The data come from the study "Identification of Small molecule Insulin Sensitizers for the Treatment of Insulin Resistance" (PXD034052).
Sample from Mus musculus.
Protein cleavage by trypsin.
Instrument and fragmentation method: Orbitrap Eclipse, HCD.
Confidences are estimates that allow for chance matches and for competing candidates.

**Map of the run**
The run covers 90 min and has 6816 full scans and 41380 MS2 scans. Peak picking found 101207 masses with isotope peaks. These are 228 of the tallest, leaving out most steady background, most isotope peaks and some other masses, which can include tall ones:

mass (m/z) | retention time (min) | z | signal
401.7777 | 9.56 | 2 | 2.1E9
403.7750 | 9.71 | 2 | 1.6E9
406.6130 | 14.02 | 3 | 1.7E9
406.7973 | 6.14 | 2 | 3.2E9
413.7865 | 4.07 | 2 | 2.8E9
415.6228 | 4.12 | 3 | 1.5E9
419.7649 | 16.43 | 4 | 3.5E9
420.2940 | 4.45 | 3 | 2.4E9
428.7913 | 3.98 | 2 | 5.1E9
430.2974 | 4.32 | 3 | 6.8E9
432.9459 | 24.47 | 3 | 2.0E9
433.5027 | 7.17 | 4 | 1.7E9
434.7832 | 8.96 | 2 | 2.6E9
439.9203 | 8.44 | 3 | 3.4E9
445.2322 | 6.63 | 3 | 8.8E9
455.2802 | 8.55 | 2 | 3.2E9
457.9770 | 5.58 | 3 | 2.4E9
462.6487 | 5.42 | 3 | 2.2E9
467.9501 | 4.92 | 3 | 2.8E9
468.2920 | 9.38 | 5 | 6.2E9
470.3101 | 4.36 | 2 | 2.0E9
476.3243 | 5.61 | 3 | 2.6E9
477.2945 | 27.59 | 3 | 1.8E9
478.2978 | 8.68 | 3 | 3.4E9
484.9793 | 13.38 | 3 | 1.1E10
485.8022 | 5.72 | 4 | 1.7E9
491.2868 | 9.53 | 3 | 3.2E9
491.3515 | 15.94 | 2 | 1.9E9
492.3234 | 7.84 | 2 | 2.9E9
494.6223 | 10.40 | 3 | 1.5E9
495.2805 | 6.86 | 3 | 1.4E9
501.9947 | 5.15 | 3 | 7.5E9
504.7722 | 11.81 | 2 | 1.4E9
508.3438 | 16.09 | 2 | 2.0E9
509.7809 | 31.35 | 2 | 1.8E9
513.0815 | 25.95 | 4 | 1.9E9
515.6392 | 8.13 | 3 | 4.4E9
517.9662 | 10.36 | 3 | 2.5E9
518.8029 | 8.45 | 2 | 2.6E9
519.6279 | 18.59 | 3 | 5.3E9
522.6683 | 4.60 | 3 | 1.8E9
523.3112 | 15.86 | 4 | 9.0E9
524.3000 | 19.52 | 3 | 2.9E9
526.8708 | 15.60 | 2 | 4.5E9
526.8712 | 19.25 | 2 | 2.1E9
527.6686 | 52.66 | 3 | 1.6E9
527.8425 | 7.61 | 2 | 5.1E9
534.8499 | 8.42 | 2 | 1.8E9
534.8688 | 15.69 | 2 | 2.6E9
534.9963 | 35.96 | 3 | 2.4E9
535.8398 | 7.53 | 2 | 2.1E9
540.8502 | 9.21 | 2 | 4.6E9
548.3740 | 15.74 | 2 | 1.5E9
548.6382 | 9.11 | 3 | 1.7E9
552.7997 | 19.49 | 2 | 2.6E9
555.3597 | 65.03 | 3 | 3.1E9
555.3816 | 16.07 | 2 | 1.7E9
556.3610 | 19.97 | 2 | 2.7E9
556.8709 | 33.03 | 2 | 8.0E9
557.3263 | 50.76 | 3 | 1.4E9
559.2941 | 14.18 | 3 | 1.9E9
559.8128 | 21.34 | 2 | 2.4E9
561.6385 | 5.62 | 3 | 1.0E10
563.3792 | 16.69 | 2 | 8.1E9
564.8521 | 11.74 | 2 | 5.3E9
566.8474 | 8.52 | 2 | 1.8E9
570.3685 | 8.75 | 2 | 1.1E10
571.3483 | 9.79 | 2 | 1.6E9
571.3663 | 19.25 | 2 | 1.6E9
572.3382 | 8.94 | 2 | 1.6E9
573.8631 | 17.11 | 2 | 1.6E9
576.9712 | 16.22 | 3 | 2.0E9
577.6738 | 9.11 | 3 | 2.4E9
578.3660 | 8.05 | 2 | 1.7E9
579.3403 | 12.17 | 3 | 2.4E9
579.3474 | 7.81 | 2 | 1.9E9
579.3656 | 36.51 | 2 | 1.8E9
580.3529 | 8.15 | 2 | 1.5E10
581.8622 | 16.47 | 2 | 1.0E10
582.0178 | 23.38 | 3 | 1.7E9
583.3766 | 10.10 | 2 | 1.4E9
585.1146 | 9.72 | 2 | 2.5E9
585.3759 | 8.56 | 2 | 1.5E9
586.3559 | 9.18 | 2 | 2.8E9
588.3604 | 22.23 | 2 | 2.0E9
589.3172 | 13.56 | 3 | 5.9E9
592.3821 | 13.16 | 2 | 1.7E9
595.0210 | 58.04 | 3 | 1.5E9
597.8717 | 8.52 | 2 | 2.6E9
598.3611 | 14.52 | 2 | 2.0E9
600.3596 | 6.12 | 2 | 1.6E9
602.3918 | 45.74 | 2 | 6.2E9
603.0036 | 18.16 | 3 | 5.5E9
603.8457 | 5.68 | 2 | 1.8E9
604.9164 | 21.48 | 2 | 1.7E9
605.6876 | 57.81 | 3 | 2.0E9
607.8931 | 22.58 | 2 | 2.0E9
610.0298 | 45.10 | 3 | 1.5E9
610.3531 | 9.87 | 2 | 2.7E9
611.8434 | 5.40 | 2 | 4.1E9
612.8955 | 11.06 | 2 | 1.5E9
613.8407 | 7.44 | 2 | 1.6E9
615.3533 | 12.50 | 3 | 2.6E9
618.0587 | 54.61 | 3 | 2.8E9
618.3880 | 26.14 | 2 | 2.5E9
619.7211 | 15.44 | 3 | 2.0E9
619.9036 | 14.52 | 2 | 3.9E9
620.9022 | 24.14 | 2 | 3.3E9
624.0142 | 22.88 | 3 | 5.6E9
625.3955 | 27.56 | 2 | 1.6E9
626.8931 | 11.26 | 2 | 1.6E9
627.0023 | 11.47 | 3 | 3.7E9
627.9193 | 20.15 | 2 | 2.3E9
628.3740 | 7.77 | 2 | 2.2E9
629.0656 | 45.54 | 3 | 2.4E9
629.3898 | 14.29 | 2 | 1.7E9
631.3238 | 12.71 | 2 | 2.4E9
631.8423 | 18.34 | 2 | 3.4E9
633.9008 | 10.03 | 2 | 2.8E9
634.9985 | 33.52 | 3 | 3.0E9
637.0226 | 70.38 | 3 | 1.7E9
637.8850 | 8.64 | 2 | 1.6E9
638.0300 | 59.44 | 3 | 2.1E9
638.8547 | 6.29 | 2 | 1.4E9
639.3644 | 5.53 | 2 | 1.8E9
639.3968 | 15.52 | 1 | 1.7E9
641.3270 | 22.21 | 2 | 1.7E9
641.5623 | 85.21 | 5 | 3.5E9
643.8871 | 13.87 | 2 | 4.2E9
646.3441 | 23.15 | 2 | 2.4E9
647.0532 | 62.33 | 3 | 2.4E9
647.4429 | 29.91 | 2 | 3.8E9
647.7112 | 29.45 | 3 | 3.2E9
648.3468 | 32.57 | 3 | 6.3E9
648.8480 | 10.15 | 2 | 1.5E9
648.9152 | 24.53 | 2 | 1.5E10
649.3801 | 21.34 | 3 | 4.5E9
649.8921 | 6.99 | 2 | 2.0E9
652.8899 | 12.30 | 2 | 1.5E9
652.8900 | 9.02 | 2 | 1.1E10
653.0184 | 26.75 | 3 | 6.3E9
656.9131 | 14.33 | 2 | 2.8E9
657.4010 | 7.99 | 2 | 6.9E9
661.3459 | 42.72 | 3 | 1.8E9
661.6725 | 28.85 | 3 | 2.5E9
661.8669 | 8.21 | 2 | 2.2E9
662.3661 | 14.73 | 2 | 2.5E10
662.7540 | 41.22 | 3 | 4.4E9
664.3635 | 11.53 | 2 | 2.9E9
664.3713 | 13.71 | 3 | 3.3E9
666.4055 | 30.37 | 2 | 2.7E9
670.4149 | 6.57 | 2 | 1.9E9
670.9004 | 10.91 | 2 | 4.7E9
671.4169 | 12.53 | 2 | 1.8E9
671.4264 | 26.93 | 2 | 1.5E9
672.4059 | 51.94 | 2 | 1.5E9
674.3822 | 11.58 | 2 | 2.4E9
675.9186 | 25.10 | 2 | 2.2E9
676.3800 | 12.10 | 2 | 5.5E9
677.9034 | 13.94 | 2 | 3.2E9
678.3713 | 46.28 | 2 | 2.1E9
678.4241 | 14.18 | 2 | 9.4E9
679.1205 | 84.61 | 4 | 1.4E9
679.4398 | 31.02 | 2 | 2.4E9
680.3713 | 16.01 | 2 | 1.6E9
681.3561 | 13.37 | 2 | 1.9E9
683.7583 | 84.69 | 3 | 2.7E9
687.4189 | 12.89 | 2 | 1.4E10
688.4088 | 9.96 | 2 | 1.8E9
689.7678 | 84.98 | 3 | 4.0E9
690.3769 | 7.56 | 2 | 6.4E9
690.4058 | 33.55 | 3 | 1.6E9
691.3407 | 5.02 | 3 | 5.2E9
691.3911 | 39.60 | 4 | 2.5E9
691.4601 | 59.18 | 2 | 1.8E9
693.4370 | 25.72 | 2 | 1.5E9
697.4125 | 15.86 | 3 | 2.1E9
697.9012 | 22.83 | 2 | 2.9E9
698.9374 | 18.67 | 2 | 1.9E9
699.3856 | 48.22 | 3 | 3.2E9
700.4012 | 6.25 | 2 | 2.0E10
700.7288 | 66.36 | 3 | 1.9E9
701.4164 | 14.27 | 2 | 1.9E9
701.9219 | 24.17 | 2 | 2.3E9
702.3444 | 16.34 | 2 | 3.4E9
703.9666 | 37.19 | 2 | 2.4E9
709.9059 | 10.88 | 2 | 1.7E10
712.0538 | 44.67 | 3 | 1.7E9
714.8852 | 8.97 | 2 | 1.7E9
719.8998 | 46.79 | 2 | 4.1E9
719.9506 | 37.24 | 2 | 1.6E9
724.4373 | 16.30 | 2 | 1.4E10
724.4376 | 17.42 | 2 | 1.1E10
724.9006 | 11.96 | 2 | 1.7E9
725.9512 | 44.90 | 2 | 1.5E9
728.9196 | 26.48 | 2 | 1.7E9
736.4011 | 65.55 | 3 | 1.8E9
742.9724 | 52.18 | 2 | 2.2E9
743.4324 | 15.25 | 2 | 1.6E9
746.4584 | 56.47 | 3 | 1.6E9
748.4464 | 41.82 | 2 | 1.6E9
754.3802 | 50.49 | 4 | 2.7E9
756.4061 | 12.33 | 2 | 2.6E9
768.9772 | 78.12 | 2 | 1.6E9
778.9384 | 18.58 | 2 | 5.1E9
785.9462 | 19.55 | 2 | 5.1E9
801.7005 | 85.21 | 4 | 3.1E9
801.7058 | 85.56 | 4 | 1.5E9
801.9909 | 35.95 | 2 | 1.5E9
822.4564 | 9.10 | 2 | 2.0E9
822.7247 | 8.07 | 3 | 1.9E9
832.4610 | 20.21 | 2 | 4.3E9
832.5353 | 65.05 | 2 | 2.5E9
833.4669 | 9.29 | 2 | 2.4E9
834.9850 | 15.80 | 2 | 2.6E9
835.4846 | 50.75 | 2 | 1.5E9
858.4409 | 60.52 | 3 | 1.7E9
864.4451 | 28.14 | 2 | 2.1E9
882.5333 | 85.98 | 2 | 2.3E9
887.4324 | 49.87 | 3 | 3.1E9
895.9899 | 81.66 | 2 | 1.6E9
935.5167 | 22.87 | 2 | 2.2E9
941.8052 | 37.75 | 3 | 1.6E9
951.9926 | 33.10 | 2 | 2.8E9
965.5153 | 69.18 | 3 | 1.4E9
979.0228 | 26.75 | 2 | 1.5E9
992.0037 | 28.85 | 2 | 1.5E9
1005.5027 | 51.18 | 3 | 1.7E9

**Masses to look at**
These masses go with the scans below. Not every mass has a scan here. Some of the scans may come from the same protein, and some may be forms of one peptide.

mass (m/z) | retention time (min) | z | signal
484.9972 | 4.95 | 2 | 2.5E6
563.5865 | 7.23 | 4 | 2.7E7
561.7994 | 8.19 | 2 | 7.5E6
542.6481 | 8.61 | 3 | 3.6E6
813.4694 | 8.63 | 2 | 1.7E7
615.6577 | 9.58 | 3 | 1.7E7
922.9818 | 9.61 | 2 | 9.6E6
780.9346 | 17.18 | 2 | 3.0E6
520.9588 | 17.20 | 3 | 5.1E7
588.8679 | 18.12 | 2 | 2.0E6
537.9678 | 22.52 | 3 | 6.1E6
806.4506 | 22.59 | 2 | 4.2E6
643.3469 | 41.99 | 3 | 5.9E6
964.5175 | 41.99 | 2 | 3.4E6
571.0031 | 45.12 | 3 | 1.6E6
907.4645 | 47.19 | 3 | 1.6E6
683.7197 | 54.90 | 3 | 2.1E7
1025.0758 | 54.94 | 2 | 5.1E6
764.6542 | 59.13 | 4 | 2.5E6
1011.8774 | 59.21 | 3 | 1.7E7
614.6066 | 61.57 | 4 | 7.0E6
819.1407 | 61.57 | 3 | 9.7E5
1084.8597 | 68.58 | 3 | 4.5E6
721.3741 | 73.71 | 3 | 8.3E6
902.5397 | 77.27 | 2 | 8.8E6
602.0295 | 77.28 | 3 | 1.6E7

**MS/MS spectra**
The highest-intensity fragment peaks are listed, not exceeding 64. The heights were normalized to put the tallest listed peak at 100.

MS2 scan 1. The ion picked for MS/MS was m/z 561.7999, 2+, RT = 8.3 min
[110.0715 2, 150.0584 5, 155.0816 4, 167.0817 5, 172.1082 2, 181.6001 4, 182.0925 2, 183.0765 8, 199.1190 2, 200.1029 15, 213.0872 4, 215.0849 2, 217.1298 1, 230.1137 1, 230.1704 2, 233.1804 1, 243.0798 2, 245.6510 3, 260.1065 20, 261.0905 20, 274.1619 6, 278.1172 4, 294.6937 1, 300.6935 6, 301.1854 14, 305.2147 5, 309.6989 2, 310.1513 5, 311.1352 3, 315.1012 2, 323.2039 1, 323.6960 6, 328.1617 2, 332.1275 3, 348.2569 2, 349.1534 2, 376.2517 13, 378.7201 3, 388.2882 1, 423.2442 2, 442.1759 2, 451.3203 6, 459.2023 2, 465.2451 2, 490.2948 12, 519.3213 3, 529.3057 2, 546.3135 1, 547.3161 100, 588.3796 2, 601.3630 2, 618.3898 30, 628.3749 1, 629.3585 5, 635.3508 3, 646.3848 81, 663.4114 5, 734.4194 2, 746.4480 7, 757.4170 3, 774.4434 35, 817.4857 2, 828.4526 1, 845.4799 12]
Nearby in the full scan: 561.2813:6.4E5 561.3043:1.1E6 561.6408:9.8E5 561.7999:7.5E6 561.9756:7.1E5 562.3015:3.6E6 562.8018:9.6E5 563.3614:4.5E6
Ions assigned: 150.0584 (y1 +M), 278.1172 (y2 +Q), 349.1534 (y3 +A), 376.2517 (b1 +(tmtpro)-A), 490.2948 (b2 +N), 547.3161 (b3 +G), 646.3848 (b4 +V), 774.4434 (b5 +Q), 845.4799 (b6 +A), 260.1065 (y2-H2O), 261.0905 (y2-NH3), 332.1275 (y3-NH3), 459.2023 (y4-H2O), 529.3057 (b3-H2O), 628.3749 (b4-H2O), 629.3585 (b4-NH3), 757.4170 (b5-NH3), 828.4526 (b6-NH3), 348.2569 (a1), 519.3213 (a3), 618.3898 (a4), 746.4480 (a5), 817.4857 (a6), 172.1082 (internal QA-CO), 200.1029 (internal QA), 328.1617 (internal QAQ), 305.2147 (cleaved tag)
What it could be:
- (tmtpro)-ANGVQAQM, probability 99%
Protein: RNA-binding motif, single-stranded-interacting protein 1 (Rbms1, Q91W59) (or a close relative)

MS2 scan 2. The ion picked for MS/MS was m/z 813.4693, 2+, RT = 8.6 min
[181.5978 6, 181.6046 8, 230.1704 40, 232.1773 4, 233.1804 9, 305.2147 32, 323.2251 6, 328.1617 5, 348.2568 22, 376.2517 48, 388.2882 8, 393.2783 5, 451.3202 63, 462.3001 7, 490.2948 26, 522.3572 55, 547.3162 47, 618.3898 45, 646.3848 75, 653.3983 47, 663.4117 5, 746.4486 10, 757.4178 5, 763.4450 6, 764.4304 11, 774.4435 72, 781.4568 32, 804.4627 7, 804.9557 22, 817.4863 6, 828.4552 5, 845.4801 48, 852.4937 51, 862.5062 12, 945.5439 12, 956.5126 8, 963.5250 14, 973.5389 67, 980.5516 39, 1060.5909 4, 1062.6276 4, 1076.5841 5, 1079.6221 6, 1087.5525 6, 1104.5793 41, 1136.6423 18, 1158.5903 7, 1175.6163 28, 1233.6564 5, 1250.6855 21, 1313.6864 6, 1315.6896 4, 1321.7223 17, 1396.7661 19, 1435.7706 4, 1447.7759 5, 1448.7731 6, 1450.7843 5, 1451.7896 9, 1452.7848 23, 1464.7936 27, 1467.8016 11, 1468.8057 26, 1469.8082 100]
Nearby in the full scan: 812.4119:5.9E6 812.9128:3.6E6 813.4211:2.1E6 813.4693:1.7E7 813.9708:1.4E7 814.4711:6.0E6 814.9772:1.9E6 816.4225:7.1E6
Relative to scan 1, the neutral mass is about 503.34 Da heavier. Recurring here: that scan's b1, b2, b3, b4, b5 and b6. Moved by the same mass: that scan's y1 to 653.3983 (y3 here), y2 to 781.4568 (y4 here), y3 to 852.4937 (y5 here).
Ions assigned: 451.3202 (y1 +K(tmtpro)), 522.3572 (y2 +A), 653.3983 (y3 +M), 781.4568 (y4 +Q), 852.4937 (y5 +A), 980.5516 (y6 +Q), 1079.6221 (y7 +V), 1136.6423 (y8 +G), 1250.6855 (y9 +N), 376.2517 (b1 +(tmtpro)-A), 490.2948 (b2 +N), 547.3162 (b3 +G), 646.3848 (b4 +V), 774.4435 (b5 +Q), 845.4801 (b6 +A), 973.5389 (b7 +Q), 1104.5793 (b8 +M), 1175.6163 (b9 +A), 763.4450 (y4-H2O), 764.4304 (y4-NH3), 963.5250 (y6-NH3), 1233.6564 (y9-NH3), 757.4178 (b5-NH3), 828.4552 (b6-NH3), 956.5126 (b7-NH3), 1087.5525 (b8-NH3), 1158.5903 (b9-NH3), 348.2568 (a1), 462.3001 (a2), 618.3898 (a4), 746.4486 (a5), 817.4863 (a6), 945.5439 (a7), 1076.5841 (a8), 804.4627 (p-H2O++), 804.9557 (p-NH3++), 328.1617 (internal QAQ), 305.2147 (cleaved tag)
What it could be:
- (tmtpro)-ANGVQAQMAK(tmtpro), probability 99%
Protein: RNA-binding motif, single-stranded-interacting protein 1 (Rbms1, Q91W59) (or a close relative)

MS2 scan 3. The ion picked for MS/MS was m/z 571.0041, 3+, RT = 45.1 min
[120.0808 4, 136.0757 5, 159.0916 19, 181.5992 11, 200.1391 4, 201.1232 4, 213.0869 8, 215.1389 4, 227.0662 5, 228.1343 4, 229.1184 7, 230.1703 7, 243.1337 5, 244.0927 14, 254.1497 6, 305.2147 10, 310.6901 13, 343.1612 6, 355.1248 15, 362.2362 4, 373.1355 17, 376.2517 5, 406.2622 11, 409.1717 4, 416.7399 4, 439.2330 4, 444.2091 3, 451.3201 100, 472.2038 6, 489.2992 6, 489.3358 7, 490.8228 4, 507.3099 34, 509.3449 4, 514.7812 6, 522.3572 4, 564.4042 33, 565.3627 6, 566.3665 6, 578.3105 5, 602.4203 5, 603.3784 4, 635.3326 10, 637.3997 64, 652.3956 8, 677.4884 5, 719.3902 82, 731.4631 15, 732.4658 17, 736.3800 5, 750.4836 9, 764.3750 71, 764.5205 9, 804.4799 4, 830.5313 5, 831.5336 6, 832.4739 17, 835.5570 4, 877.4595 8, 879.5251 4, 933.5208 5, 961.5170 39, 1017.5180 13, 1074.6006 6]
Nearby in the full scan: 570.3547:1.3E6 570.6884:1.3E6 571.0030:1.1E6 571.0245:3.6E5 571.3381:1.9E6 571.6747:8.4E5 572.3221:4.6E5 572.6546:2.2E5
Ions assigned: 451.3201 (y1 +K(tmtpro)), 637.3997 (y2 +W), 750.4836 (y3 +I), 879.5251 (y4 +E), 406.2622 (b1 +(tmtpro)-T), 507.3099 (b2 +T), 719.3902 (b4 +PD), 832.4739 (b5 +I), 961.5170 (b6 +E), 1074.6006 (b7 +I), 310.6901 (y2-NH3++), 489.2992 (b2-H2O), 804.4799 (a5), 933.5208 (a6), 201.1232 (internal DI-CO), 213.0869 (internal PD), 215.1389 (internal IE-CO), 229.1184 (internal DI), 243.1337 (internal IE), 159.0916 (immonium W), 305.2147 (cleaved tag)
What it could be:
- (tmtpro)-TTPDIEIWK(tmtpro), probability 99%
Protein: Teneurin-3 (Tenm3, Q9WTS6)

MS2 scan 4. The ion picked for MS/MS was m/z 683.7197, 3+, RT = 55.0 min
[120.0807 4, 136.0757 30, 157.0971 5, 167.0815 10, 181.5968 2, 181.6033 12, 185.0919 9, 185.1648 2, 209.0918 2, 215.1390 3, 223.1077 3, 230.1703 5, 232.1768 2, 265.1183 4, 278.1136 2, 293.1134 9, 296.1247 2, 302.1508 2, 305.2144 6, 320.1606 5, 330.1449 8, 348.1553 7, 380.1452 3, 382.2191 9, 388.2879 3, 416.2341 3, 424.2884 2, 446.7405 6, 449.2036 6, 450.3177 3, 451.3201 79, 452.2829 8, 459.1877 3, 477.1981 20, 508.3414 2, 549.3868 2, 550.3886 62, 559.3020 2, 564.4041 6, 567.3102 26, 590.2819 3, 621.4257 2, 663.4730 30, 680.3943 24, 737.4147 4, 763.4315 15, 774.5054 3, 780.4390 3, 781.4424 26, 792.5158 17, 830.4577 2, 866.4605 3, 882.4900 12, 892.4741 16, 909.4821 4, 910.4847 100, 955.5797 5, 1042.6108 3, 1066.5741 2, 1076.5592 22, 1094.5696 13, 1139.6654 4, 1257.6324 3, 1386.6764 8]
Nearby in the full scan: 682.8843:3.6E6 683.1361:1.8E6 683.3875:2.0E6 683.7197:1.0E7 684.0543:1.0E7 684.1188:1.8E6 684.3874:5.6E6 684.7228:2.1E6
Ions assigned: 451.3201 (y1 +K(tmtpro)), 550.3886 (y2 +V), 663.4730 (y3 +L), 792.5158 (y4 +E), 955.5797 (y5 +Y), 1042.6108 (y6 +S), 1139.6654 (y7 +P), 452.2829 (b1 +(tmtpro)-F), 567.3102 (b2 +D), 680.3943 (b3 +L), 781.4424 (b4 +T), 910.4847 (b5 +E), 1094.5696 (b7 +PS), 1257.6324 (b8 +Y), 1386.6764 (b9 +E), 774.5054 (y4-H2O), 763.4315 (b4-H2O), 892.4741 (b5-H2O), 1076.5592 (b7-H2O), 424.2884 (a1), 882.4900 (a5), 1066.5741 (a7), 157.0971 (internal PS-CO), 167.0815 (internal PS-H2O), 185.0919 (internal PS), 215.1390 (internal LT), 265.1183 (internal YE-CO), 293.1134 (internal YE), 330.1449 (internal PSY-H2O), 348.1553 (internal PSY), 380.1452 (internal SYE), 477.1981 (internal EPSY), 590.2819 (internal PSYEL), 120.0807 (immonium F), 136.0757 (immonium Y), 305.2144 (cleaved tag)
What it could be:
- (tmtpro)-FDLTEPSYELVK(tmtpro), probability 99%
Protein: Teneurin-3 (Tenm3, Q9WTS6)

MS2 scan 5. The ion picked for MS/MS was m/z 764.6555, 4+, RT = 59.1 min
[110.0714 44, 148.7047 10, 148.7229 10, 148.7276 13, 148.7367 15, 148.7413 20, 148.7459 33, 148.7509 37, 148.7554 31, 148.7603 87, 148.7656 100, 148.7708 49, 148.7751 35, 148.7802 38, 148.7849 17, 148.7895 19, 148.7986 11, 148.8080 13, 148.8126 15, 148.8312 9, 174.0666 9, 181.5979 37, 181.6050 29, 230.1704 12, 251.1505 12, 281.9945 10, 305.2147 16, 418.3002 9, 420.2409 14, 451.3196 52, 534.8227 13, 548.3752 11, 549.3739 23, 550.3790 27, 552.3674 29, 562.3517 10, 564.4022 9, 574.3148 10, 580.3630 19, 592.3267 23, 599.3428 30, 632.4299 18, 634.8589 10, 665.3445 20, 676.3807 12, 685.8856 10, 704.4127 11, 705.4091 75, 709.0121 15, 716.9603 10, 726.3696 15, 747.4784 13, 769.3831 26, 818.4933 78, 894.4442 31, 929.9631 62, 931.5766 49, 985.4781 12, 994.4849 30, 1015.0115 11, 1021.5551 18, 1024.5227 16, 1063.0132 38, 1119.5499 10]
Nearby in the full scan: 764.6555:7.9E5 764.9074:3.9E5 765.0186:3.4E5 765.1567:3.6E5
Ions assigned: 451.3196 (y1 +K(tmtpro)), 580.3630 (y2 +E), 665.3445 (y9++), 894.4442 (y13++), 929.9631 (y14++ +A), 994.4849 (y15++ +E), 1063.0132 (y16++ +H), 709.0121 (y16+++), 1119.5499 (y17++ +I), 420.2409 (b1 +(tmtpro)-D), 592.3267 (b3 +AT), 705.4091 (b4 +L), 818.4933 (b5 +L), 931.5766 (b6 +I), 534.8227 (b7++ +H), 599.3428 (b8++ +E), 634.8589 (b9++ +A), 1024.5227 (b16++), 562.3517 (y2-H2O), 985.4781 (y15-H2O++), 574.3148 (b3-H2O), 676.3807 (b10-H2O++), 251.1505 (internal IH), 110.0714 (immonium H), 305.2147 (cleaved tag)
What it could be:
- (tmtpro)-DATLLIHEATLEDGLEEEAVEK(tmtpro) + a sodium ion in place of a proton (+21.982 Da) (site open), probability 90%
Protein: Zinc phosphodiesterase ELAC protein 2 (Elac2, Q80Y81)

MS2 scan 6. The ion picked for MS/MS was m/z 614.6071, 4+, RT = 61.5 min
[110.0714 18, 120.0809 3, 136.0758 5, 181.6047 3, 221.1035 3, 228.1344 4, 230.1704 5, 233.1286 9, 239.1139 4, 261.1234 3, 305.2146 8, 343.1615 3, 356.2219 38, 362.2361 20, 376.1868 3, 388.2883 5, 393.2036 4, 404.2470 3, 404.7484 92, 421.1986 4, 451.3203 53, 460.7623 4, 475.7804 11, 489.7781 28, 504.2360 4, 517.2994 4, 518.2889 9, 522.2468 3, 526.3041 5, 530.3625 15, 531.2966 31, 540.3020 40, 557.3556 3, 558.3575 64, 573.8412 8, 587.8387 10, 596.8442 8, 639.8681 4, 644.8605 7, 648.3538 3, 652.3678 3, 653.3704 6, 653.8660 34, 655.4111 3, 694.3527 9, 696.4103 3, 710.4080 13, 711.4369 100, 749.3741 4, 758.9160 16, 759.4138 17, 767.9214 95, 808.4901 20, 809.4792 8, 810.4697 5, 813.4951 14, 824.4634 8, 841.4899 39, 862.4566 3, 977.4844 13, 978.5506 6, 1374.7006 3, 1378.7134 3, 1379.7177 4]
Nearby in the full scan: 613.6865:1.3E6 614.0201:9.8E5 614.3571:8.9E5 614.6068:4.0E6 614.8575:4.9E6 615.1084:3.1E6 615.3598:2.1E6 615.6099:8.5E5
Ions assigned: 451.3203 (y1 +K(tmtpro)), 711.4369 (y3 +PY), 356.2219 (y3++), 808.4901 (y4 +P), 404.7484 (y4++), 362.2361 (b1 +(tmtpro)-G), 558.3575 (b3 +PV), 655.4111 (b4 +P), 841.4899 (b5 +W), 978.5506 (b6 +H), 489.7781 (b6++), 540.3020 (b7++ +T), 596.8442 (b8++ +I), 653.8660 (b9++ +N), 710.4080 (b10++ +L), 767.9214 (b11++ +D), 824.4634 (b12++ +L), 531.2966 (b7-H2O++), 587.8387 (b8-H2O++), 644.8605 (b9-H2O++), 758.9160 (b11-H2O++), 759.4138 (b11-NH3++), 530.3625 (a3), 813.4951 (a5), 221.1035 (internal HT-H2O), 228.1344 (internal IN), 233.1286 (internal PY-CO), 239.1139 (internal HT), 261.1234 (internal PY), 343.1615 (internal NLD), 421.1986 (internal PWH), 522.2468 (internal PWHT), 749.3741 (internal PWHTIN), 110.0714 (immonium H), 136.0758 (immonium Y), 305.2146 (cleaved tag)
What it could be:
- (tmtpro)-GPVPWHTINLDLPPYK(tmtpro), probability 99%
Protein: Acid ceramidase (Asah1, Q9WV54)

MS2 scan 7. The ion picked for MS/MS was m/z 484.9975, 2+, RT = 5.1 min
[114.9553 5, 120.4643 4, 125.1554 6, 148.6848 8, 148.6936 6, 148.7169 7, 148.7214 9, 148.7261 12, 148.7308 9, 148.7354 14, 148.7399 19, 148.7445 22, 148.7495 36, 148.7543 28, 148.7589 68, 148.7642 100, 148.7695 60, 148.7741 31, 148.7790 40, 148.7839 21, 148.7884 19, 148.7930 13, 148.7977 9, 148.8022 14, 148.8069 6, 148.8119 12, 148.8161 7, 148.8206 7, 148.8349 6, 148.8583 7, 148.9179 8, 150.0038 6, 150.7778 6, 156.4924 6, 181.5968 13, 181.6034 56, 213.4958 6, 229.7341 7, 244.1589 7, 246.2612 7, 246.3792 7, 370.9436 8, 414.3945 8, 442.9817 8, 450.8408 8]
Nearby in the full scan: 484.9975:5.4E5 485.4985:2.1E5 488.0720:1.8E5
Ions assigned: none made
What it could be: unidentified

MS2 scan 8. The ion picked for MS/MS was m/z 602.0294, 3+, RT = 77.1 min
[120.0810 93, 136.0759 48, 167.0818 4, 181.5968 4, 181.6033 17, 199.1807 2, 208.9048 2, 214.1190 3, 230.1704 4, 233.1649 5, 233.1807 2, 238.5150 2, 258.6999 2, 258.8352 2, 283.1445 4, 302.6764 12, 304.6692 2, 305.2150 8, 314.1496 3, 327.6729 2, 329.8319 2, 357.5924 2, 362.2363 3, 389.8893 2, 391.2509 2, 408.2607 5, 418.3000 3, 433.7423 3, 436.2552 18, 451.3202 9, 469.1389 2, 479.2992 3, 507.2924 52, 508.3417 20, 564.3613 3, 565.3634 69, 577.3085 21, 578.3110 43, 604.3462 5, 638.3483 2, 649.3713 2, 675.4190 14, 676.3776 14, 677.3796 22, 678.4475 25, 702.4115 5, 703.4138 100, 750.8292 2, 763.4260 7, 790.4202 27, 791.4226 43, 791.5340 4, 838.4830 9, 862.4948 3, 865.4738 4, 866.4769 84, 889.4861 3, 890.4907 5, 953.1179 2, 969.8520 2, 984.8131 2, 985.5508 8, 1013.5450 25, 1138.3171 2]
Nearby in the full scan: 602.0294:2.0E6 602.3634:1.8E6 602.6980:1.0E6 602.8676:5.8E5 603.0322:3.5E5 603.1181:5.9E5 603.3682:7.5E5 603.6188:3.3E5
Ions assigned: 451.3202 (y1 +K(tmtpro)), 508.3417 (y2 +G), 565.3634 (y3 +G), 678.4475 (y4 +L), 791.5340 (y5 +I), 436.2552 (b1 +(tmtpro)-M), 507.2924 (b2 +A), 604.3462 (b3 +P), 703.4138 (b4 +V), 866.4769 (b5 +Y), 1013.5450 (b6 +F), 408.2607 (a1), 479.2992 (a2), 675.4190 (a4), 838.4830 (a5), 985.5508 (a6), 120.0810 (immonium F), 136.0759 (immonium Y), 305.2150 (cleaved tag)
What it could be:
- (tmtpro)-MAPVYFILGGK(tmtpro), probability 99%
Protein: Acid ceramidase (Asah1, Q9WV54)

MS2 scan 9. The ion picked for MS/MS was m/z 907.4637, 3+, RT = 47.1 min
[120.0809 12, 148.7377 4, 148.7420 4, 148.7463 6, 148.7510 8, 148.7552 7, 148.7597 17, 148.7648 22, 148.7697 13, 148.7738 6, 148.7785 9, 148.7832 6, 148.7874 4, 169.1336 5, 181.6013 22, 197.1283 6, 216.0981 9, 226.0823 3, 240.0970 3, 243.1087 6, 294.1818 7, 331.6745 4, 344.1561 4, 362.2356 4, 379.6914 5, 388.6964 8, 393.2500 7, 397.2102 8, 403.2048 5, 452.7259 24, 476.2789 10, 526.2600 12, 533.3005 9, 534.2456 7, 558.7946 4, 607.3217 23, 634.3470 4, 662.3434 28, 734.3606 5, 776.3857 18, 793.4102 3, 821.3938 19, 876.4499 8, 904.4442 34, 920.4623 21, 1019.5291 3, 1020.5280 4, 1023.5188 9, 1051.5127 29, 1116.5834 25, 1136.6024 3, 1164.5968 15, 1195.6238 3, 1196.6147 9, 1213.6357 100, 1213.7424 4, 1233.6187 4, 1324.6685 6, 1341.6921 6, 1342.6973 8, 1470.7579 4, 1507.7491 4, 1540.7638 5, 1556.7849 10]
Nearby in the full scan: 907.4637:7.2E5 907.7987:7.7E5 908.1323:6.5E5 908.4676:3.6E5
Ions assigned: 403.2048 (y4), 534.2456 (y5 +M), 734.3606 (y7 +SI), 821.3938 (y8 +S), 920.4623 (y9 +V), 1019.5291 (y10 +V), 1116.5834 (y11 +P), 558.7946 (y11++), 1213.6357 (y12 +P), 607.3217 (y12++), 1341.6921 (y13 +Q), 1556.7849 (y15 +SQ), 362.2356 (b1 +(tmtpro)-G), 476.2789 (b2 +N), 533.3005 (b3 +G), 662.3434 (b4 +E), 776.3857 (b5 +N), 904.4442 (b6 +Q), 1051.5127 (b7 +F), 1164.5968 (b8 +I), 1507.7491 (b11 +SQQ), 1195.6238 (y12-H2O), 1196.6147 (y12-NH3), 1324.6685 (y13-NH3), 1233.6187 (b9-H2O), 634.3470 (a4), 876.4499 (a6), 1023.5188 (a7), 1136.6024 (a8), 169.1336 (internal PV-CO), 197.1283 (internal PV), 216.0981 (internal SQ), 243.1087 (internal NQ), 294.1818 (internal PPV), 344.1561 (internal SQQ), 393.2500 (internal PPVV), 120.0809 (immonium F), 1020.5280 (y10 M+1), 1342.6973 (y13 M+1)
What it could be:
- (tmtpro)-GNGENQFISQQPPVVSSIMGNGR, probability 99%
Protein: Teneurin-3 (Tenm3, Q9WTS6)

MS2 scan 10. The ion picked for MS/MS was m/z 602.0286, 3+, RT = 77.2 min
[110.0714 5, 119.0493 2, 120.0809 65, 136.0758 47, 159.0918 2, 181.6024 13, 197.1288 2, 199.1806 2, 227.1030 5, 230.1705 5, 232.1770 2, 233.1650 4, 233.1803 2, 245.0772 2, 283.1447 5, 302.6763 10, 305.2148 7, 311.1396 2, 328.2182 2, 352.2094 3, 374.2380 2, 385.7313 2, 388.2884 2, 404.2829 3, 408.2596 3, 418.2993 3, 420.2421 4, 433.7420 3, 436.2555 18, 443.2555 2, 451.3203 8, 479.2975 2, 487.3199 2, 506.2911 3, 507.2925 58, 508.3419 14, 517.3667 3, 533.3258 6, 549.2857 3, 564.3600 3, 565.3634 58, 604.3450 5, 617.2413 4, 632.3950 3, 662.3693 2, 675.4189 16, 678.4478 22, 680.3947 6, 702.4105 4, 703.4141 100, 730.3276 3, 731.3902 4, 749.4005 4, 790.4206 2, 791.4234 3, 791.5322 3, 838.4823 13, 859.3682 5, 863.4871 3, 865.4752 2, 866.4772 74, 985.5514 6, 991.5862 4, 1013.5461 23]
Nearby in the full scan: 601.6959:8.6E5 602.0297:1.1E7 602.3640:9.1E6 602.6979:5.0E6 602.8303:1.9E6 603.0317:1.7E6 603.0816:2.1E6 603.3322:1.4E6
The same precursor as scan 8 and at about the same time. Recurring here: that scan's b4, b5, b6, y1, y2, y3, y4 and y5.
Ions assigned: 451.3203 (y1 +K(tmtpro)), 508.3419 (y2 +G), 565.3634 (y3 +G), 678.4478 (y4 +L), 791.5322 (y5 +I), 436.2555 (b1 +(tmtpro)-M), 507.2925 (b2 +A), 604.3450 (b3 +P), 703.4141 (b4 +V), 866.4772 (b5 +Y), 1013.5461 (b6 +F), 408.2596 (a1), 479.2975 (a2), 675.4189 (a4), 838.4823 (a5), 985.5514 (a6), 197.1288 (internal PV), 283.1447 (internal YF-CO), 311.1396 (internal YF), 120.0809 (immonium F), 136.0758 (immonium Y), 305.2148 (cleaved tag)
What it could be:
- (tmtpro)-MAPVYFILGGK(tmtpro), probability 99%
Protein: Acid ceramidase (Asah1, Q9WV54)

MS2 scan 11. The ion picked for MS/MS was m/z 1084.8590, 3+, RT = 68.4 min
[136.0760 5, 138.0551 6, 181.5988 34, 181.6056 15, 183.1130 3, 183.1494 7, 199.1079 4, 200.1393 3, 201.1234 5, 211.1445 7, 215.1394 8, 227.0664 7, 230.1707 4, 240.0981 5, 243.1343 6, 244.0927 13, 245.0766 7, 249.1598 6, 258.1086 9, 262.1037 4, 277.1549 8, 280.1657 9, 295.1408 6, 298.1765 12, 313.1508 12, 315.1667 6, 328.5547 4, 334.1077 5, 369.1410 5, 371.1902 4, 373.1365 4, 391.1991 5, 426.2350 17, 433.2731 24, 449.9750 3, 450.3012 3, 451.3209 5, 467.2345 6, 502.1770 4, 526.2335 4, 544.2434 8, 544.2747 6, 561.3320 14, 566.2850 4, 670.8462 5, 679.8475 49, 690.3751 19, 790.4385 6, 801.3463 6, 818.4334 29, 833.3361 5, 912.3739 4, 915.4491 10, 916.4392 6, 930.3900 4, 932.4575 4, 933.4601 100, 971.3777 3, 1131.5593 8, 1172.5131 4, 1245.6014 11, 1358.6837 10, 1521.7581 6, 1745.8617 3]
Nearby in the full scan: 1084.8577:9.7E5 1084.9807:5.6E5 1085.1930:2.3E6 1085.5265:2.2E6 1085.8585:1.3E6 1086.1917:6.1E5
Ions assigned: 262.1037 (y2 +EN), 433.2731 (b1 +(tmtpro)-Q), 561.3320 (b2 +Q), 690.3751 (b3 +E), 818.4334 (b4 +Q), 933.4601 (b5 +D), 1131.5593 (b7 +PT), 1245.6014 (b8 +N), 1358.6837 (b9 +L), 1521.7581 (b10 +Y), 244.0927 (y2-H2O), 245.0766 (y2-NH3), 915.4491 (b5-H2O), 916.4392 (b5-NH3), 790.4385 (a4), 183.1130 (internal IS-H2O), 183.1494 (internal LP-CO), 199.1079 (internal PT), 201.1234 (internal IS), 211.1445 (internal LP), 215.1394 (internal EL-CO), 240.0981 (internal QE-H2O), 243.1343 (internal EL), 249.1598 (internal LY-CO), 258.1086 (internal QE), 277.1549 (internal LY), 280.1657 (internal PLS-H2O), 295.1408 (internal PTN-H2O), 298.1765 (internal PLS), 313.1508 (internal PTN), 315.1667 (internal ISN), 334.1077 (internal SMD), 371.1902 (internal QEL), 373.1365 (internal EQD), 391.1991 (internal NLY), 426.2350 (internal PTNL), 502.1770 (internal DEQE), 544.2434 (internal PLSMD), 136.0760 (immonium Y)
What it could be:
- (tmtpro)-QQEQDPTNLYISNLPLSMDEQELEN, probability 65%
- (tmtpro)-QQEQDPTNLYISNLPISMDEQELEN, probability 25%
The sequence fits with Ile and with Leu.
Protein: RNA-binding motif, single-stranded-interacting protein 1 (Rbms1, Q91W59) (or a close relative)

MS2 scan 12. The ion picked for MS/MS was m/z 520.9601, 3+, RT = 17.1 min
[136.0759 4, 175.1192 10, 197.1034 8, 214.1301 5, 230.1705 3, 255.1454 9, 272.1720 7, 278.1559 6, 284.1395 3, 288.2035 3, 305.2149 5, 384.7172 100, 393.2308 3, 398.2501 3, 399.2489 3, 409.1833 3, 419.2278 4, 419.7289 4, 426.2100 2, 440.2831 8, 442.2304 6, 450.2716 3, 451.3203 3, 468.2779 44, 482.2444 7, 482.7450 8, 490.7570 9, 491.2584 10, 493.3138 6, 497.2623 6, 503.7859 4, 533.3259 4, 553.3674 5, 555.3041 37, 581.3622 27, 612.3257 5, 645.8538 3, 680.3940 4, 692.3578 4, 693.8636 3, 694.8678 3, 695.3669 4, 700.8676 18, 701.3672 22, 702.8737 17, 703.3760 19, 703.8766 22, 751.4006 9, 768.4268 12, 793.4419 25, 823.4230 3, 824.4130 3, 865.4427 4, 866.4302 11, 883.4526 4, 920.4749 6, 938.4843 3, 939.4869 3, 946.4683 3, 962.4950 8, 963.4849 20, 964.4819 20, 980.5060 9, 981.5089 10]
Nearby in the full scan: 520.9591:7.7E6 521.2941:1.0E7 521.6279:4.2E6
Ions assigned: 175.1192 (y1 +R), 272.1720 (y2 +P), 555.3041 (y4 +PW), 278.1559 (y4++), 768.4268 (y6 +GR), 384.7172 (y6++), 883.4526 (y7 +N(deam)), 442.2304 (y7++), 980.5060 (y8 +P), 490.7570 (y8++), 468.2779 (b1 +(tmtpro)-Y), 581.3622 (b2 +I), 793.4419 (b4 +PN(deam)), 503.7859 (b6++ +GR), 255.1454 (y2-NH3), 751.4006 (y6-NH3), 866.4302 (y7-NH3), 963.4849 (y8-NH3), 482.2444 (y8-NH3++), 440.2831 (a1), 553.3674 (a2), 214.1301 (internal GR), 284.1395 (internal PW), 426.2100 (internal PN(deam)GR), 497.2623 (internal GRPW), 136.0759 (immonium Y), 305.2149 (cleaved tag), 482.7450 (y8-NH3++ M+1), 491.2584 (y8++ M+1), 964.4819 (y8-NH3 M+1), 981.5089 (y8 M+1)
What it could be:
- (tmtpro)-YIPN(deam)GRPWPR, probability 99%
Protein: RNA-binding motif, single-stranded-interacting protein 1 (Rbms1, Q91W59)

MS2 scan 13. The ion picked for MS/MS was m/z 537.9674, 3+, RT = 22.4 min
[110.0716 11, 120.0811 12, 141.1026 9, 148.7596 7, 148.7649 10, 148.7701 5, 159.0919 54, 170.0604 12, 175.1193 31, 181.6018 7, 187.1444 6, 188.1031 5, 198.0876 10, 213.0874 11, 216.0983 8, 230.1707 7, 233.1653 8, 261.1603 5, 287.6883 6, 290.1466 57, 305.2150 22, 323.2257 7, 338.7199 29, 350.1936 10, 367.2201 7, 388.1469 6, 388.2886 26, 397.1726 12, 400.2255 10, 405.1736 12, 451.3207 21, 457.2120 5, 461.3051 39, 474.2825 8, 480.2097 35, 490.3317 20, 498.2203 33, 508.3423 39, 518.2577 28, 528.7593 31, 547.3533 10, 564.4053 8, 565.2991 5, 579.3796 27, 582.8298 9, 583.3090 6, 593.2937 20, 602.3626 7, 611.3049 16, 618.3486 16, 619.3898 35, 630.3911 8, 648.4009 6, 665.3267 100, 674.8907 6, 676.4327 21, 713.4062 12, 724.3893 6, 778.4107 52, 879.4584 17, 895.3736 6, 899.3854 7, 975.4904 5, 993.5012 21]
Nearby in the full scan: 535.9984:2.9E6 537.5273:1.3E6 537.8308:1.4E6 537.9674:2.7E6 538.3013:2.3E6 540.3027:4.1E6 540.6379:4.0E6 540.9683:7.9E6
Ions assigned: 175.1193 (y1 +R), 290.1466 (y2 +D), 405.1736 (y3 +D), 518.2577 (y4 +I), 665.3267 (y5 +F), 778.4107 (y6 +L), 879.4584 (y7 +T), 993.5012 (y8 +N), 713.4062 (y9++ +K(tmtpro)), 619.3898 (b2 +WK(tmtpro)), 367.2201 (b3++ +N), 474.2825 (b5++ +TL), 388.1469 (y3-NH3), 975.4904 (y8-H2O), 602.3626 (b2-NH3), 188.1031 (internal NT-CO), 198.0876 (internal NT-H2O), 216.0983 (internal NT), 233.1653 (internal LF-CO), 261.1603 (internal LF), 547.3533 (internal K(tmtpro)N), 630.3911 (internal K(tmtpro)NT-H2O), 648.4009 (internal K(tmtpro)NT), 120.0811 (immonium F), 159.0919 (immonium W), 305.2150 (cleaved tag)
What it could be:
- WK(tmtpro)NTLFIDDR, probability 99%
Protein: Acid ceramidase (Asah1, Q9WV54)

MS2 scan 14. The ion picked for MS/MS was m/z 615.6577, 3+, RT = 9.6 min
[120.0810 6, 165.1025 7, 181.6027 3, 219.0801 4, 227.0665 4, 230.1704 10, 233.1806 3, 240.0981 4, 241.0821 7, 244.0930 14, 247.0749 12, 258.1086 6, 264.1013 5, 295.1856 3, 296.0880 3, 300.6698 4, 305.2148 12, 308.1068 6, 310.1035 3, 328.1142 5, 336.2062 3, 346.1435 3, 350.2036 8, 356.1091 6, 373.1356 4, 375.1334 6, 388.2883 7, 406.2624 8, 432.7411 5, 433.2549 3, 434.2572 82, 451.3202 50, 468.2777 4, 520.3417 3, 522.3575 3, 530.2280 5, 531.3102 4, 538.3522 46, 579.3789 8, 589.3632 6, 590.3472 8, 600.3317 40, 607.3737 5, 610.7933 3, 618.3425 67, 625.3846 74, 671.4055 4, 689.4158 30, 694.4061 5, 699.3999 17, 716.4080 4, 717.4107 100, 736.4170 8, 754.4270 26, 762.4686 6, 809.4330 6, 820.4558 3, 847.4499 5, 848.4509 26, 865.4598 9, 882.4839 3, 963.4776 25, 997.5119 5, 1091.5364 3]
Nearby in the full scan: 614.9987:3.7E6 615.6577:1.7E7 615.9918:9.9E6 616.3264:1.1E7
Ions assigned: 451.3202 (y1 +K(tmtpro)), 538.3522 (y2 +S), 625.3846 (y3 +S), 754.4270 (y4 +E), 882.4839 (y5 +Q), 997.5119 (y6 +D), 434.2572 (b1 +(tmtpro)-E), 531.3102 (b2 +P), 618.3425 (b3 +S), 717.4107 (b4 +V), 848.4509 (b5 +M), 963.4776 (b6 +D), 1091.5364 (b7 +Q), 520.3417 (y2-H2O), 607.3737 (y3-H2O), 736.4170 (y4-H2O), 865.4598 (y5-NH3), 432.7411 (y5-H2O++), 600.3317 (b3-H2O), 699.3999 (b4-H2O), 406.2624 (a1), 590.3472 (a3), 689.4158 (a4), 820.4558 (a5), 219.0801 (internal MD-CO), 240.0981 (internal QE-H2O), 244.0930 (internal DQ), 247.0749 (internal MD), 258.1086 (internal QE), 346.1435 (internal VMD), 373.1356 (internal DQE), 375.1334 (internal MDQ), 530.2280 (internal PSVMD), 305.2148 (cleaved tag)
What it could be:
- (tmtpro)-EPSVMDQESSK(tmtpro), probability 99%
Protein: E3 ubiquitin-protein ligase Praja-2 (Pja2, Q80U04)

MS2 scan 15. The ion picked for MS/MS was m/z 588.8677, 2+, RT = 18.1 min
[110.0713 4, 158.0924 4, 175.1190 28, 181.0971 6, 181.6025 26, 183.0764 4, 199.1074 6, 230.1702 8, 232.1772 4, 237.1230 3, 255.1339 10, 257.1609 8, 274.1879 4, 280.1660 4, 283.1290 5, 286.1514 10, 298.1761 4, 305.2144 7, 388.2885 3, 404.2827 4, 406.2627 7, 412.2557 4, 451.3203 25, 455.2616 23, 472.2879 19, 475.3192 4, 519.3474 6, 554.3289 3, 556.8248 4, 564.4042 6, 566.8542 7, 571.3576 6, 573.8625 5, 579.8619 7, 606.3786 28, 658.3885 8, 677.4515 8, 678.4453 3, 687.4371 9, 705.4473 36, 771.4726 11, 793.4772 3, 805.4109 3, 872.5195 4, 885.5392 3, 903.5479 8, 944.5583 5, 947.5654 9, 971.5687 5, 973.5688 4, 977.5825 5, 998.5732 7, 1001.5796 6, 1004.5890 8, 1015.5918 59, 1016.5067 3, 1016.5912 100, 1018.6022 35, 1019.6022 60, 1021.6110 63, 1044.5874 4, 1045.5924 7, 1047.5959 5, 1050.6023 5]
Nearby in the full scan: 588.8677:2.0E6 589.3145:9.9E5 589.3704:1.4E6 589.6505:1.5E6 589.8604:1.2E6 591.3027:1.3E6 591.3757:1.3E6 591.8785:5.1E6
Ions assigned: 175.1190 (y1 +R), 274.1879 (y2 +V), 472.2879 (y4 +PT), 571.3576 (y5 +V), 658.3885 (y6 +S), 771.4726 (y7 +L), 406.2627 (b1 +(tmtpro)-T), 519.3474 (b2 +L), 606.3786 (b3 +S), 705.4473 (b4 +V), 903.5479 (b6 +PT), 158.0924 (y1-NH3), 257.1609 (y2-NH3), 455.2616 (y4-NH3), 554.3289 (y5-NH3), 687.4371 (b4-H2O), 885.5392 (b6-H2O), 677.4515 (a4), 579.8619 (p-H2O++), 280.1660 (internal VPT-H2O), 298.1761 (internal VPT), 305.2144 (cleaved tag)
What it could be:
- (tmtpro)-TLSVPTVR, probability 99%
Protein: Zinc phosphodiesterase ELAC protein 2 (Elac2, Q80Y81)

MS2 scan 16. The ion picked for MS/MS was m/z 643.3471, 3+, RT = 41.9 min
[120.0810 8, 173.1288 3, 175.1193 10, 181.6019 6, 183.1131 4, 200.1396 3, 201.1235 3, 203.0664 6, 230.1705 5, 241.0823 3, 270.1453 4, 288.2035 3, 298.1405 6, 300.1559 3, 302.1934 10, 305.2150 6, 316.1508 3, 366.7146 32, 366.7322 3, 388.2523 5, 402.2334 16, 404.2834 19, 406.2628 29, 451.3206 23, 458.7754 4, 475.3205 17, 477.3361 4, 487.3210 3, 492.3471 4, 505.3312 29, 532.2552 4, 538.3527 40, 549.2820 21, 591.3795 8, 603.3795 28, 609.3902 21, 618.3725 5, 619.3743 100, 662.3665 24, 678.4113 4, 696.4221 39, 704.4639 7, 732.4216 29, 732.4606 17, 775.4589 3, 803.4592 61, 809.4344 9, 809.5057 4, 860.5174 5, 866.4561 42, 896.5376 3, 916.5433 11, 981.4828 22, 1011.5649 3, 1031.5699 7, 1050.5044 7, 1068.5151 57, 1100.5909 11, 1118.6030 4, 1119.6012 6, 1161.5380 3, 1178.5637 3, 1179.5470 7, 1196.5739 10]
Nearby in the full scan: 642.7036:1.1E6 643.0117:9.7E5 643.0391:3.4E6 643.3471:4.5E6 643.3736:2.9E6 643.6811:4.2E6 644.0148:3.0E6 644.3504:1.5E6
Ions assigned: 175.1193 (y1 +R), 288.2035 (y2 +I), 549.2820 (y4 +C(cam)T), 662.3665 (y5 +I), 809.4344 (y6 +F), 866.4561 (y7 +G), 981.4828 (y8 +D), 1068.5151 (y9 +S), 1196.5739 (y10 +Q), 406.2628 (b1 +(tmtpro)-T), 505.3312 (b2 +V), 619.3743 (b3 +N), 732.4606 (b4 +L), 860.5174 (b5 +Q), 1119.6012 (b8 +SDG), 532.2552 (y4-NH3), 1050.5044 (y9-H2O), 1178.5637 (y10-H2O), 1179.5470 (y10-NH3), 487.3210 (b2-H2O), 477.3361 (a2), 591.3795 (a3), 704.4639 (a4), 203.0664 (internal SD), 120.0810 (immonium F), 305.2150 (cleaved tag)
What it could be:
- (tmtpro)-TVNLQSDGFIC(cam)TIR, probability 99%
Protein: Teneurin-3 (Tenm3, Q9WTS6)
Likely interfering peptide: (tmtpro)-VAQEAIDSLSASK(tmtpro) (3+), giving 451.3206 (y1), 475.3205 (b2), 538.3527 (y2), 603.3795 (b3), 609.3902 (y3), 696.4221 (y4), 732.4216 (b4), 803.4592 (b5), 809.5057 (y5), 896.5376 (y6), 916.5433 (b6), 1011.5649 (y7), 1031.5699 (b7), 1118.6030 (b8)

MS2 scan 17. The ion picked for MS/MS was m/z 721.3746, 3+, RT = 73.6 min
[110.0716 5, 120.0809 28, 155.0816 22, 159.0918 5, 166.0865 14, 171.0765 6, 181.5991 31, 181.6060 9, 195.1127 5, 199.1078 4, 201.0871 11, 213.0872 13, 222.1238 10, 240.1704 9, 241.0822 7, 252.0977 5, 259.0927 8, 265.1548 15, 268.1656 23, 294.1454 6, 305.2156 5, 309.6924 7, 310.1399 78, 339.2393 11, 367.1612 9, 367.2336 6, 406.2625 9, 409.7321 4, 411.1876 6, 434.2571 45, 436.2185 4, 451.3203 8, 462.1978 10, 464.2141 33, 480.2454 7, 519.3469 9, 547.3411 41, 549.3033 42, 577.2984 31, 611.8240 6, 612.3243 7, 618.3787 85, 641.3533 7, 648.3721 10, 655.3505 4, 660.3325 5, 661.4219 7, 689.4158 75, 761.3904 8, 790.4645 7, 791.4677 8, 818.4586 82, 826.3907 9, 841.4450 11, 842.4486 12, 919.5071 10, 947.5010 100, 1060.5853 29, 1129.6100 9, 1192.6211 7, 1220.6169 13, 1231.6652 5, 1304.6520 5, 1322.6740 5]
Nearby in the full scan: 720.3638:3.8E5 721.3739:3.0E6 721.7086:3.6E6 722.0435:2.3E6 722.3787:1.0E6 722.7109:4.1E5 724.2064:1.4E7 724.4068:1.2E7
Ions assigned: 166.0865 (y1 +F), 265.1548 (y2 +V), 841.4450 (y8), 434.2571 (b1 +(tmtpro)-E), 547.3411 (b2 +I), 618.3787 (b3 +A), 689.4158 (b4 +A), 818.4586 (b5 +E), 947.5010 (b6 +E), 1060.5853 (b7 +L), 1220.6169 (b8 +C(cam)), 406.2625 (a1), 519.3469 (a2), 661.4219 (a4), 790.4645 (a5), 919.5071 (a6), 1192.6211 (a8), 155.0816 (internal PG), 195.1127 (internal PP), 199.1078 (internal TP), 201.0871 (internal AE), 213.0872 (internal PD), 241.0822 (internal EE-H2O), 259.0927 (internal EE), 268.1656 (internal PGL), 310.1399 (internal PPD), 367.1612 (internal PDPG), 367.2336 (internal PGLV), 411.1876 (internal TPPD), 464.2141 (internal PPDPG), 480.2454 (internal PDPGL), 577.2984 (internal PPDPGL), 120.0809 (immonium F), 305.2156 (cleaved tag)
What it could be:
- (tmtpro)-EIAAEELC(cam)TPPDPGLVF, probability 99%
Protein: Zinc phosphodiesterase ELAC protein 2 (Elac2, Q80Y81)

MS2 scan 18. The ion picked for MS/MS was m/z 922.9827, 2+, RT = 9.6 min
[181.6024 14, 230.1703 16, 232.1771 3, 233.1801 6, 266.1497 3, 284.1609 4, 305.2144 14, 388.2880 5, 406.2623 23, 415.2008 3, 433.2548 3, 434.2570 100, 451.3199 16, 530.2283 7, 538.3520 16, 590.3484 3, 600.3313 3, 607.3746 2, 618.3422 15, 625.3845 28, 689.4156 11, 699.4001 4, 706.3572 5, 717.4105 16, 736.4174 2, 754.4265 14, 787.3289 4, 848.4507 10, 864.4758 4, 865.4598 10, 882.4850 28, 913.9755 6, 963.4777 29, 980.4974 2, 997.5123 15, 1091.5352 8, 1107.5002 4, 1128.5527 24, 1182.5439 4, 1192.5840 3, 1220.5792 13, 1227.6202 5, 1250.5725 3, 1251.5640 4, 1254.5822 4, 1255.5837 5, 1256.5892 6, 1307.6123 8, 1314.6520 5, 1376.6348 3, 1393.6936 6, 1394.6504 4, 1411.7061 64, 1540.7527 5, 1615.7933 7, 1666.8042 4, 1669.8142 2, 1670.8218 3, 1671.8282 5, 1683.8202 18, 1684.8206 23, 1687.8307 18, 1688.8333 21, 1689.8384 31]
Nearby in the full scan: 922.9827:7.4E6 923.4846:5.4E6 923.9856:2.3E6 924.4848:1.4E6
The same neutral mass as scan 14, in a different charge state and at about the same time. The peaks in common include scan 14's b6, b7, y1, y2, y3, y4, y5 and y6.
Ions assigned: 451.3199 (y1 +K(tmtpro)), 538.3520 (y2 +S), 625.3845 (y3 +S), 754.4265 (y4 +E), 882.4850 (y5 +Q), 997.5123 (y6 +D), 1128.5527 (y7 +M), 1227.6202 (y8 +V), 1314.6520 (y9 +S), 1411.7061 (y10 +P), 706.3572 (y10++), 434.2570 (b1 +(tmtpro)-E), 618.3422 (b3 +PS), 717.4105 (b4 +V), 848.4507 (b5 +M), 963.4777 (b6 +D), 1091.5352 (b7 +Q), 1220.5792 (b8 +E), 1307.6123 (b9 +S), 1394.6504 (b10 +S), 607.3746 (y3-H2O), 736.4174 (y4-H2O), 864.4758 (y5-H2O), 865.4598 (y5-NH3), 1393.6936 (y10-H2O), 600.3313 (b3-H2O), 699.4001 (b4-H2O), 1376.6348 (b10-H2O), 406.2623 (a1), 590.3484 (a3), 689.4156 (a4), 1192.5840 (a8), 913.9755 (p-H2O++), 266.1497 (internal PSV-H2O), 284.1609 (internal PSV), 415.2008 (internal PSVM), 530.2283 (internal PSVMD), 305.2144 (cleaved tag)
What it could be:
- (tmtpro)-EPSVMDQESSK(tmtpro), probability 99%
Protein: E3 ubiquitin-protein ligase Praja-2 (Pja2, Q80U04)

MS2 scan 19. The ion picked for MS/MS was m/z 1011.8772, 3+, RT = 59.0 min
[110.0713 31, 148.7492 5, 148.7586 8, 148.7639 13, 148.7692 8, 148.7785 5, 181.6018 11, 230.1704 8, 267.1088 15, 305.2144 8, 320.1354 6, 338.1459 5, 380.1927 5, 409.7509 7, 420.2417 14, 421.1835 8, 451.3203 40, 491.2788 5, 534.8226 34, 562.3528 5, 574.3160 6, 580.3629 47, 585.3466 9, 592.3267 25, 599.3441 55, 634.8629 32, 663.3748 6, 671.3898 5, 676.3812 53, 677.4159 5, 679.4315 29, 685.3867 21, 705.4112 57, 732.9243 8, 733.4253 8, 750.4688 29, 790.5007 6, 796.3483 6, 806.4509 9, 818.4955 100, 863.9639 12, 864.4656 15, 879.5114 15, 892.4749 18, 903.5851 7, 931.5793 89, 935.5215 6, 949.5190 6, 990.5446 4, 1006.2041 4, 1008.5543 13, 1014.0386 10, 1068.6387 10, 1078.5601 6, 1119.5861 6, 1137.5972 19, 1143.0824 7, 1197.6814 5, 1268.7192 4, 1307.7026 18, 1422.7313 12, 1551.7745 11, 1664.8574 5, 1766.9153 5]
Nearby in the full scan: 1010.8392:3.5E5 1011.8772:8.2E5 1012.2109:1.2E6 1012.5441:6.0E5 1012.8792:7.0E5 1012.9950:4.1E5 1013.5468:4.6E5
Compared with scan 5, this peptide measures about 21.98 Da lighter. Shared peaks include scan 5's b4, b5, b6, b7++, b8++, b9++, y1 and y2.
Ions assigned: 451.3203 (y1 +K(tmtpro)), 580.3629 (y2 +E), 679.4315 (y3 +V), 750.4688 (y4 +A), 879.5114 (y5 +E), 1008.5543 (y6 +E), 1137.5972 (y7 +E), 1307.7026 (y9 +GL), 1422.7313 (y10 +D), 1551.7745 (y11 +E), 1664.8574 (y12 +L), 420.2417 (b1 +(tmtpro)-D), 491.2788 (b2 +A), 592.3267 (b3 +T), 705.4112 (b4 +L), 818.4955 (b5 +L), 931.5793 (b6 +I), 1068.6387 (b7 +H), 534.8226 (b7++), 1197.6814 (b8 +E), 599.3441 (b8++), 1268.7192 (b9 +A), 634.8629 (b9++), 685.3867 (b10++ +T), 806.4509 (b12++ +LE), 863.9639 (b13++ +D), 892.4749 (b14++ +G), 562.3528 (y2-H2O), 990.5446 (y6-H2O), 1119.5861 (y7-H2O), 574.3160 (b3-H2O), 676.3812 (b10-H2O++), 732.9243 (b11-H2O++), 677.4159 (a4), 790.5007 (a5), 903.5851 (a6), 1006.2041 (p-NH3+++), 267.1088 (internal HE), 320.1354 (internal HEA-H2O), 338.1459 (internal HEA), 380.1927 (internal IHE), 110.0713 (immonium H), 305.2144 (cleaved tag), 733.4253 (b11-H2O++ M+1), 864.4656 (b13++ M+1)
What it could be:
- (tmtpro)-DATLLIHEATLEDGLEEEAVEK(tmtpro), probability 99%
Protein: Zinc phosphodiesterase ELAC protein 2 (Elac2, Q80Y81)

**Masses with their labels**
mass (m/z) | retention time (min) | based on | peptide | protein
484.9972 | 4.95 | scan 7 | unlabelled | -
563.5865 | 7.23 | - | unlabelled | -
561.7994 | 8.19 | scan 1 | (tmtpro)-ANGVQAQM | Rbms1 (or a close relative)
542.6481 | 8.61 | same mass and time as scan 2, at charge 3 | (tmtpro)-ANGVQAQMAK(tmtpro) | Rbms1 (or a close relative)
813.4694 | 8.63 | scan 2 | (tmtpro)-ANGVQAQMAK(tmtpro) | Rbms1 (or a close relative)
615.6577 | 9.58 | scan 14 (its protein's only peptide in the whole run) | (tmtpro)-EPSVMDQESSK(tmtpro) | Pja2 (rests on one peptide)
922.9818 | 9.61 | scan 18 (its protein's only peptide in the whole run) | (tmtpro)-EPSVMDQESSK(tmtpro) | Pja2 (rests on one peptide)
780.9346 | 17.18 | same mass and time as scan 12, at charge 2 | (tmtpro)-YIPN(deam)GRPWPR | Rbms1
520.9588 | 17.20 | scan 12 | (tmtpro)-YIPN(deam)GRPWPR | Rbms1
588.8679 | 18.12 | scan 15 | (tmtpro)-TLSVPTVR | Elac2
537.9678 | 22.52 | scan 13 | WK(tmtpro)NTLFIDDR | Asah1
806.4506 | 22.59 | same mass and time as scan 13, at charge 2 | WK(tmtpro)NTLFIDDR | Asah1
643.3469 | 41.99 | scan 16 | (tmtpro)-TVNLQSDGFIC(cam)TIR | Tenm3
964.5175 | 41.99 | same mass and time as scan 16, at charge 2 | (tmtpro)-TVNLQSDGFIC(cam)TIR | Tenm3
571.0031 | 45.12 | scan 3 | (tmtpro)-TTPDIEIWK(tmtpro) | Tenm3
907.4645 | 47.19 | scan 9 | (tmtpro)-GNGENQFISQQPPVVSSIMGNGR | Tenm3
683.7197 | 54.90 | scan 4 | (tmtpro)-FDLTEPSYELVK(tmtpro) | Tenm3
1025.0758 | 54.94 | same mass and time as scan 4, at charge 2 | (tmtpro)-FDLTEPSYELVK(tmtpro) | Tenm3
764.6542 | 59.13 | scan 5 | (tmtpro)-DATLLIHEATLEDGLEEEAVEK(tmtpro) with a sodium ion in place of a proton (+21.982 Da) (unlocalised) | Elac2
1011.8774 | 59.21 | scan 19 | (tmtpro)-DATLLIHEATLEDGLEEEAVEK(tmtpro) | Elac2
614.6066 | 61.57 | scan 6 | (tmtpro)-GPVPWHTINLDLPPYK(tmtpro) | Asah1
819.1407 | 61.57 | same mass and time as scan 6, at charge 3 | (tmtpro)-GPVPWHTINLDLPPYK(tmtpro) | Asah1
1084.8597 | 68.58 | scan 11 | (tmtpro)-QQEQDPTNLYISNLPLSMDEQELEN (I or L uncertain) | Rbms1 (or a close relative)
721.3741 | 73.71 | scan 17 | (tmtpro)-EIAAEELC(cam)TPPDPGLVF | Elac2
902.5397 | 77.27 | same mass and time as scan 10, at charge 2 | (tmtpro)-MAPVYFILGGK(tmtpro) | Asah1
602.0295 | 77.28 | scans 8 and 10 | (tmtpro)-MAPVYFILGGK(tmtpro) | Asah1

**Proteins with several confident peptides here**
- Scans 1, 2, 11 and 12: 4 peptides of RNA-binding motif, single-stranded-interacting protein 1 (Rbms1, Q91W59). These scans cover residues 125-159 and 237-246 of its 403 residues. 3 of the peptides could also come from a close relative.
- Scans 3, 4, 9 and 16: 4 peptides of Teneurin-3 (Tenm3, Q9WTS6). These scans cover residues 1141-1163, 1995-2008, 2381-2389 and 2445-2456 of its 2715 residues.
- Scans 5, 15, 17 and 19: 3 peptides of Zinc phosphodiesterase ELAC protein 2 (Elac2, Q80Y81). These scans cover residues 286-302, 407-414 and 675-696 of its 831 residues.
- Scans 6, 8, 10 and 13: 3 peptides of Acid ceramidase (Asah1, Q9WV54). These scans cover residues 44-59, 275-285 and 323-332 of its 394 residues.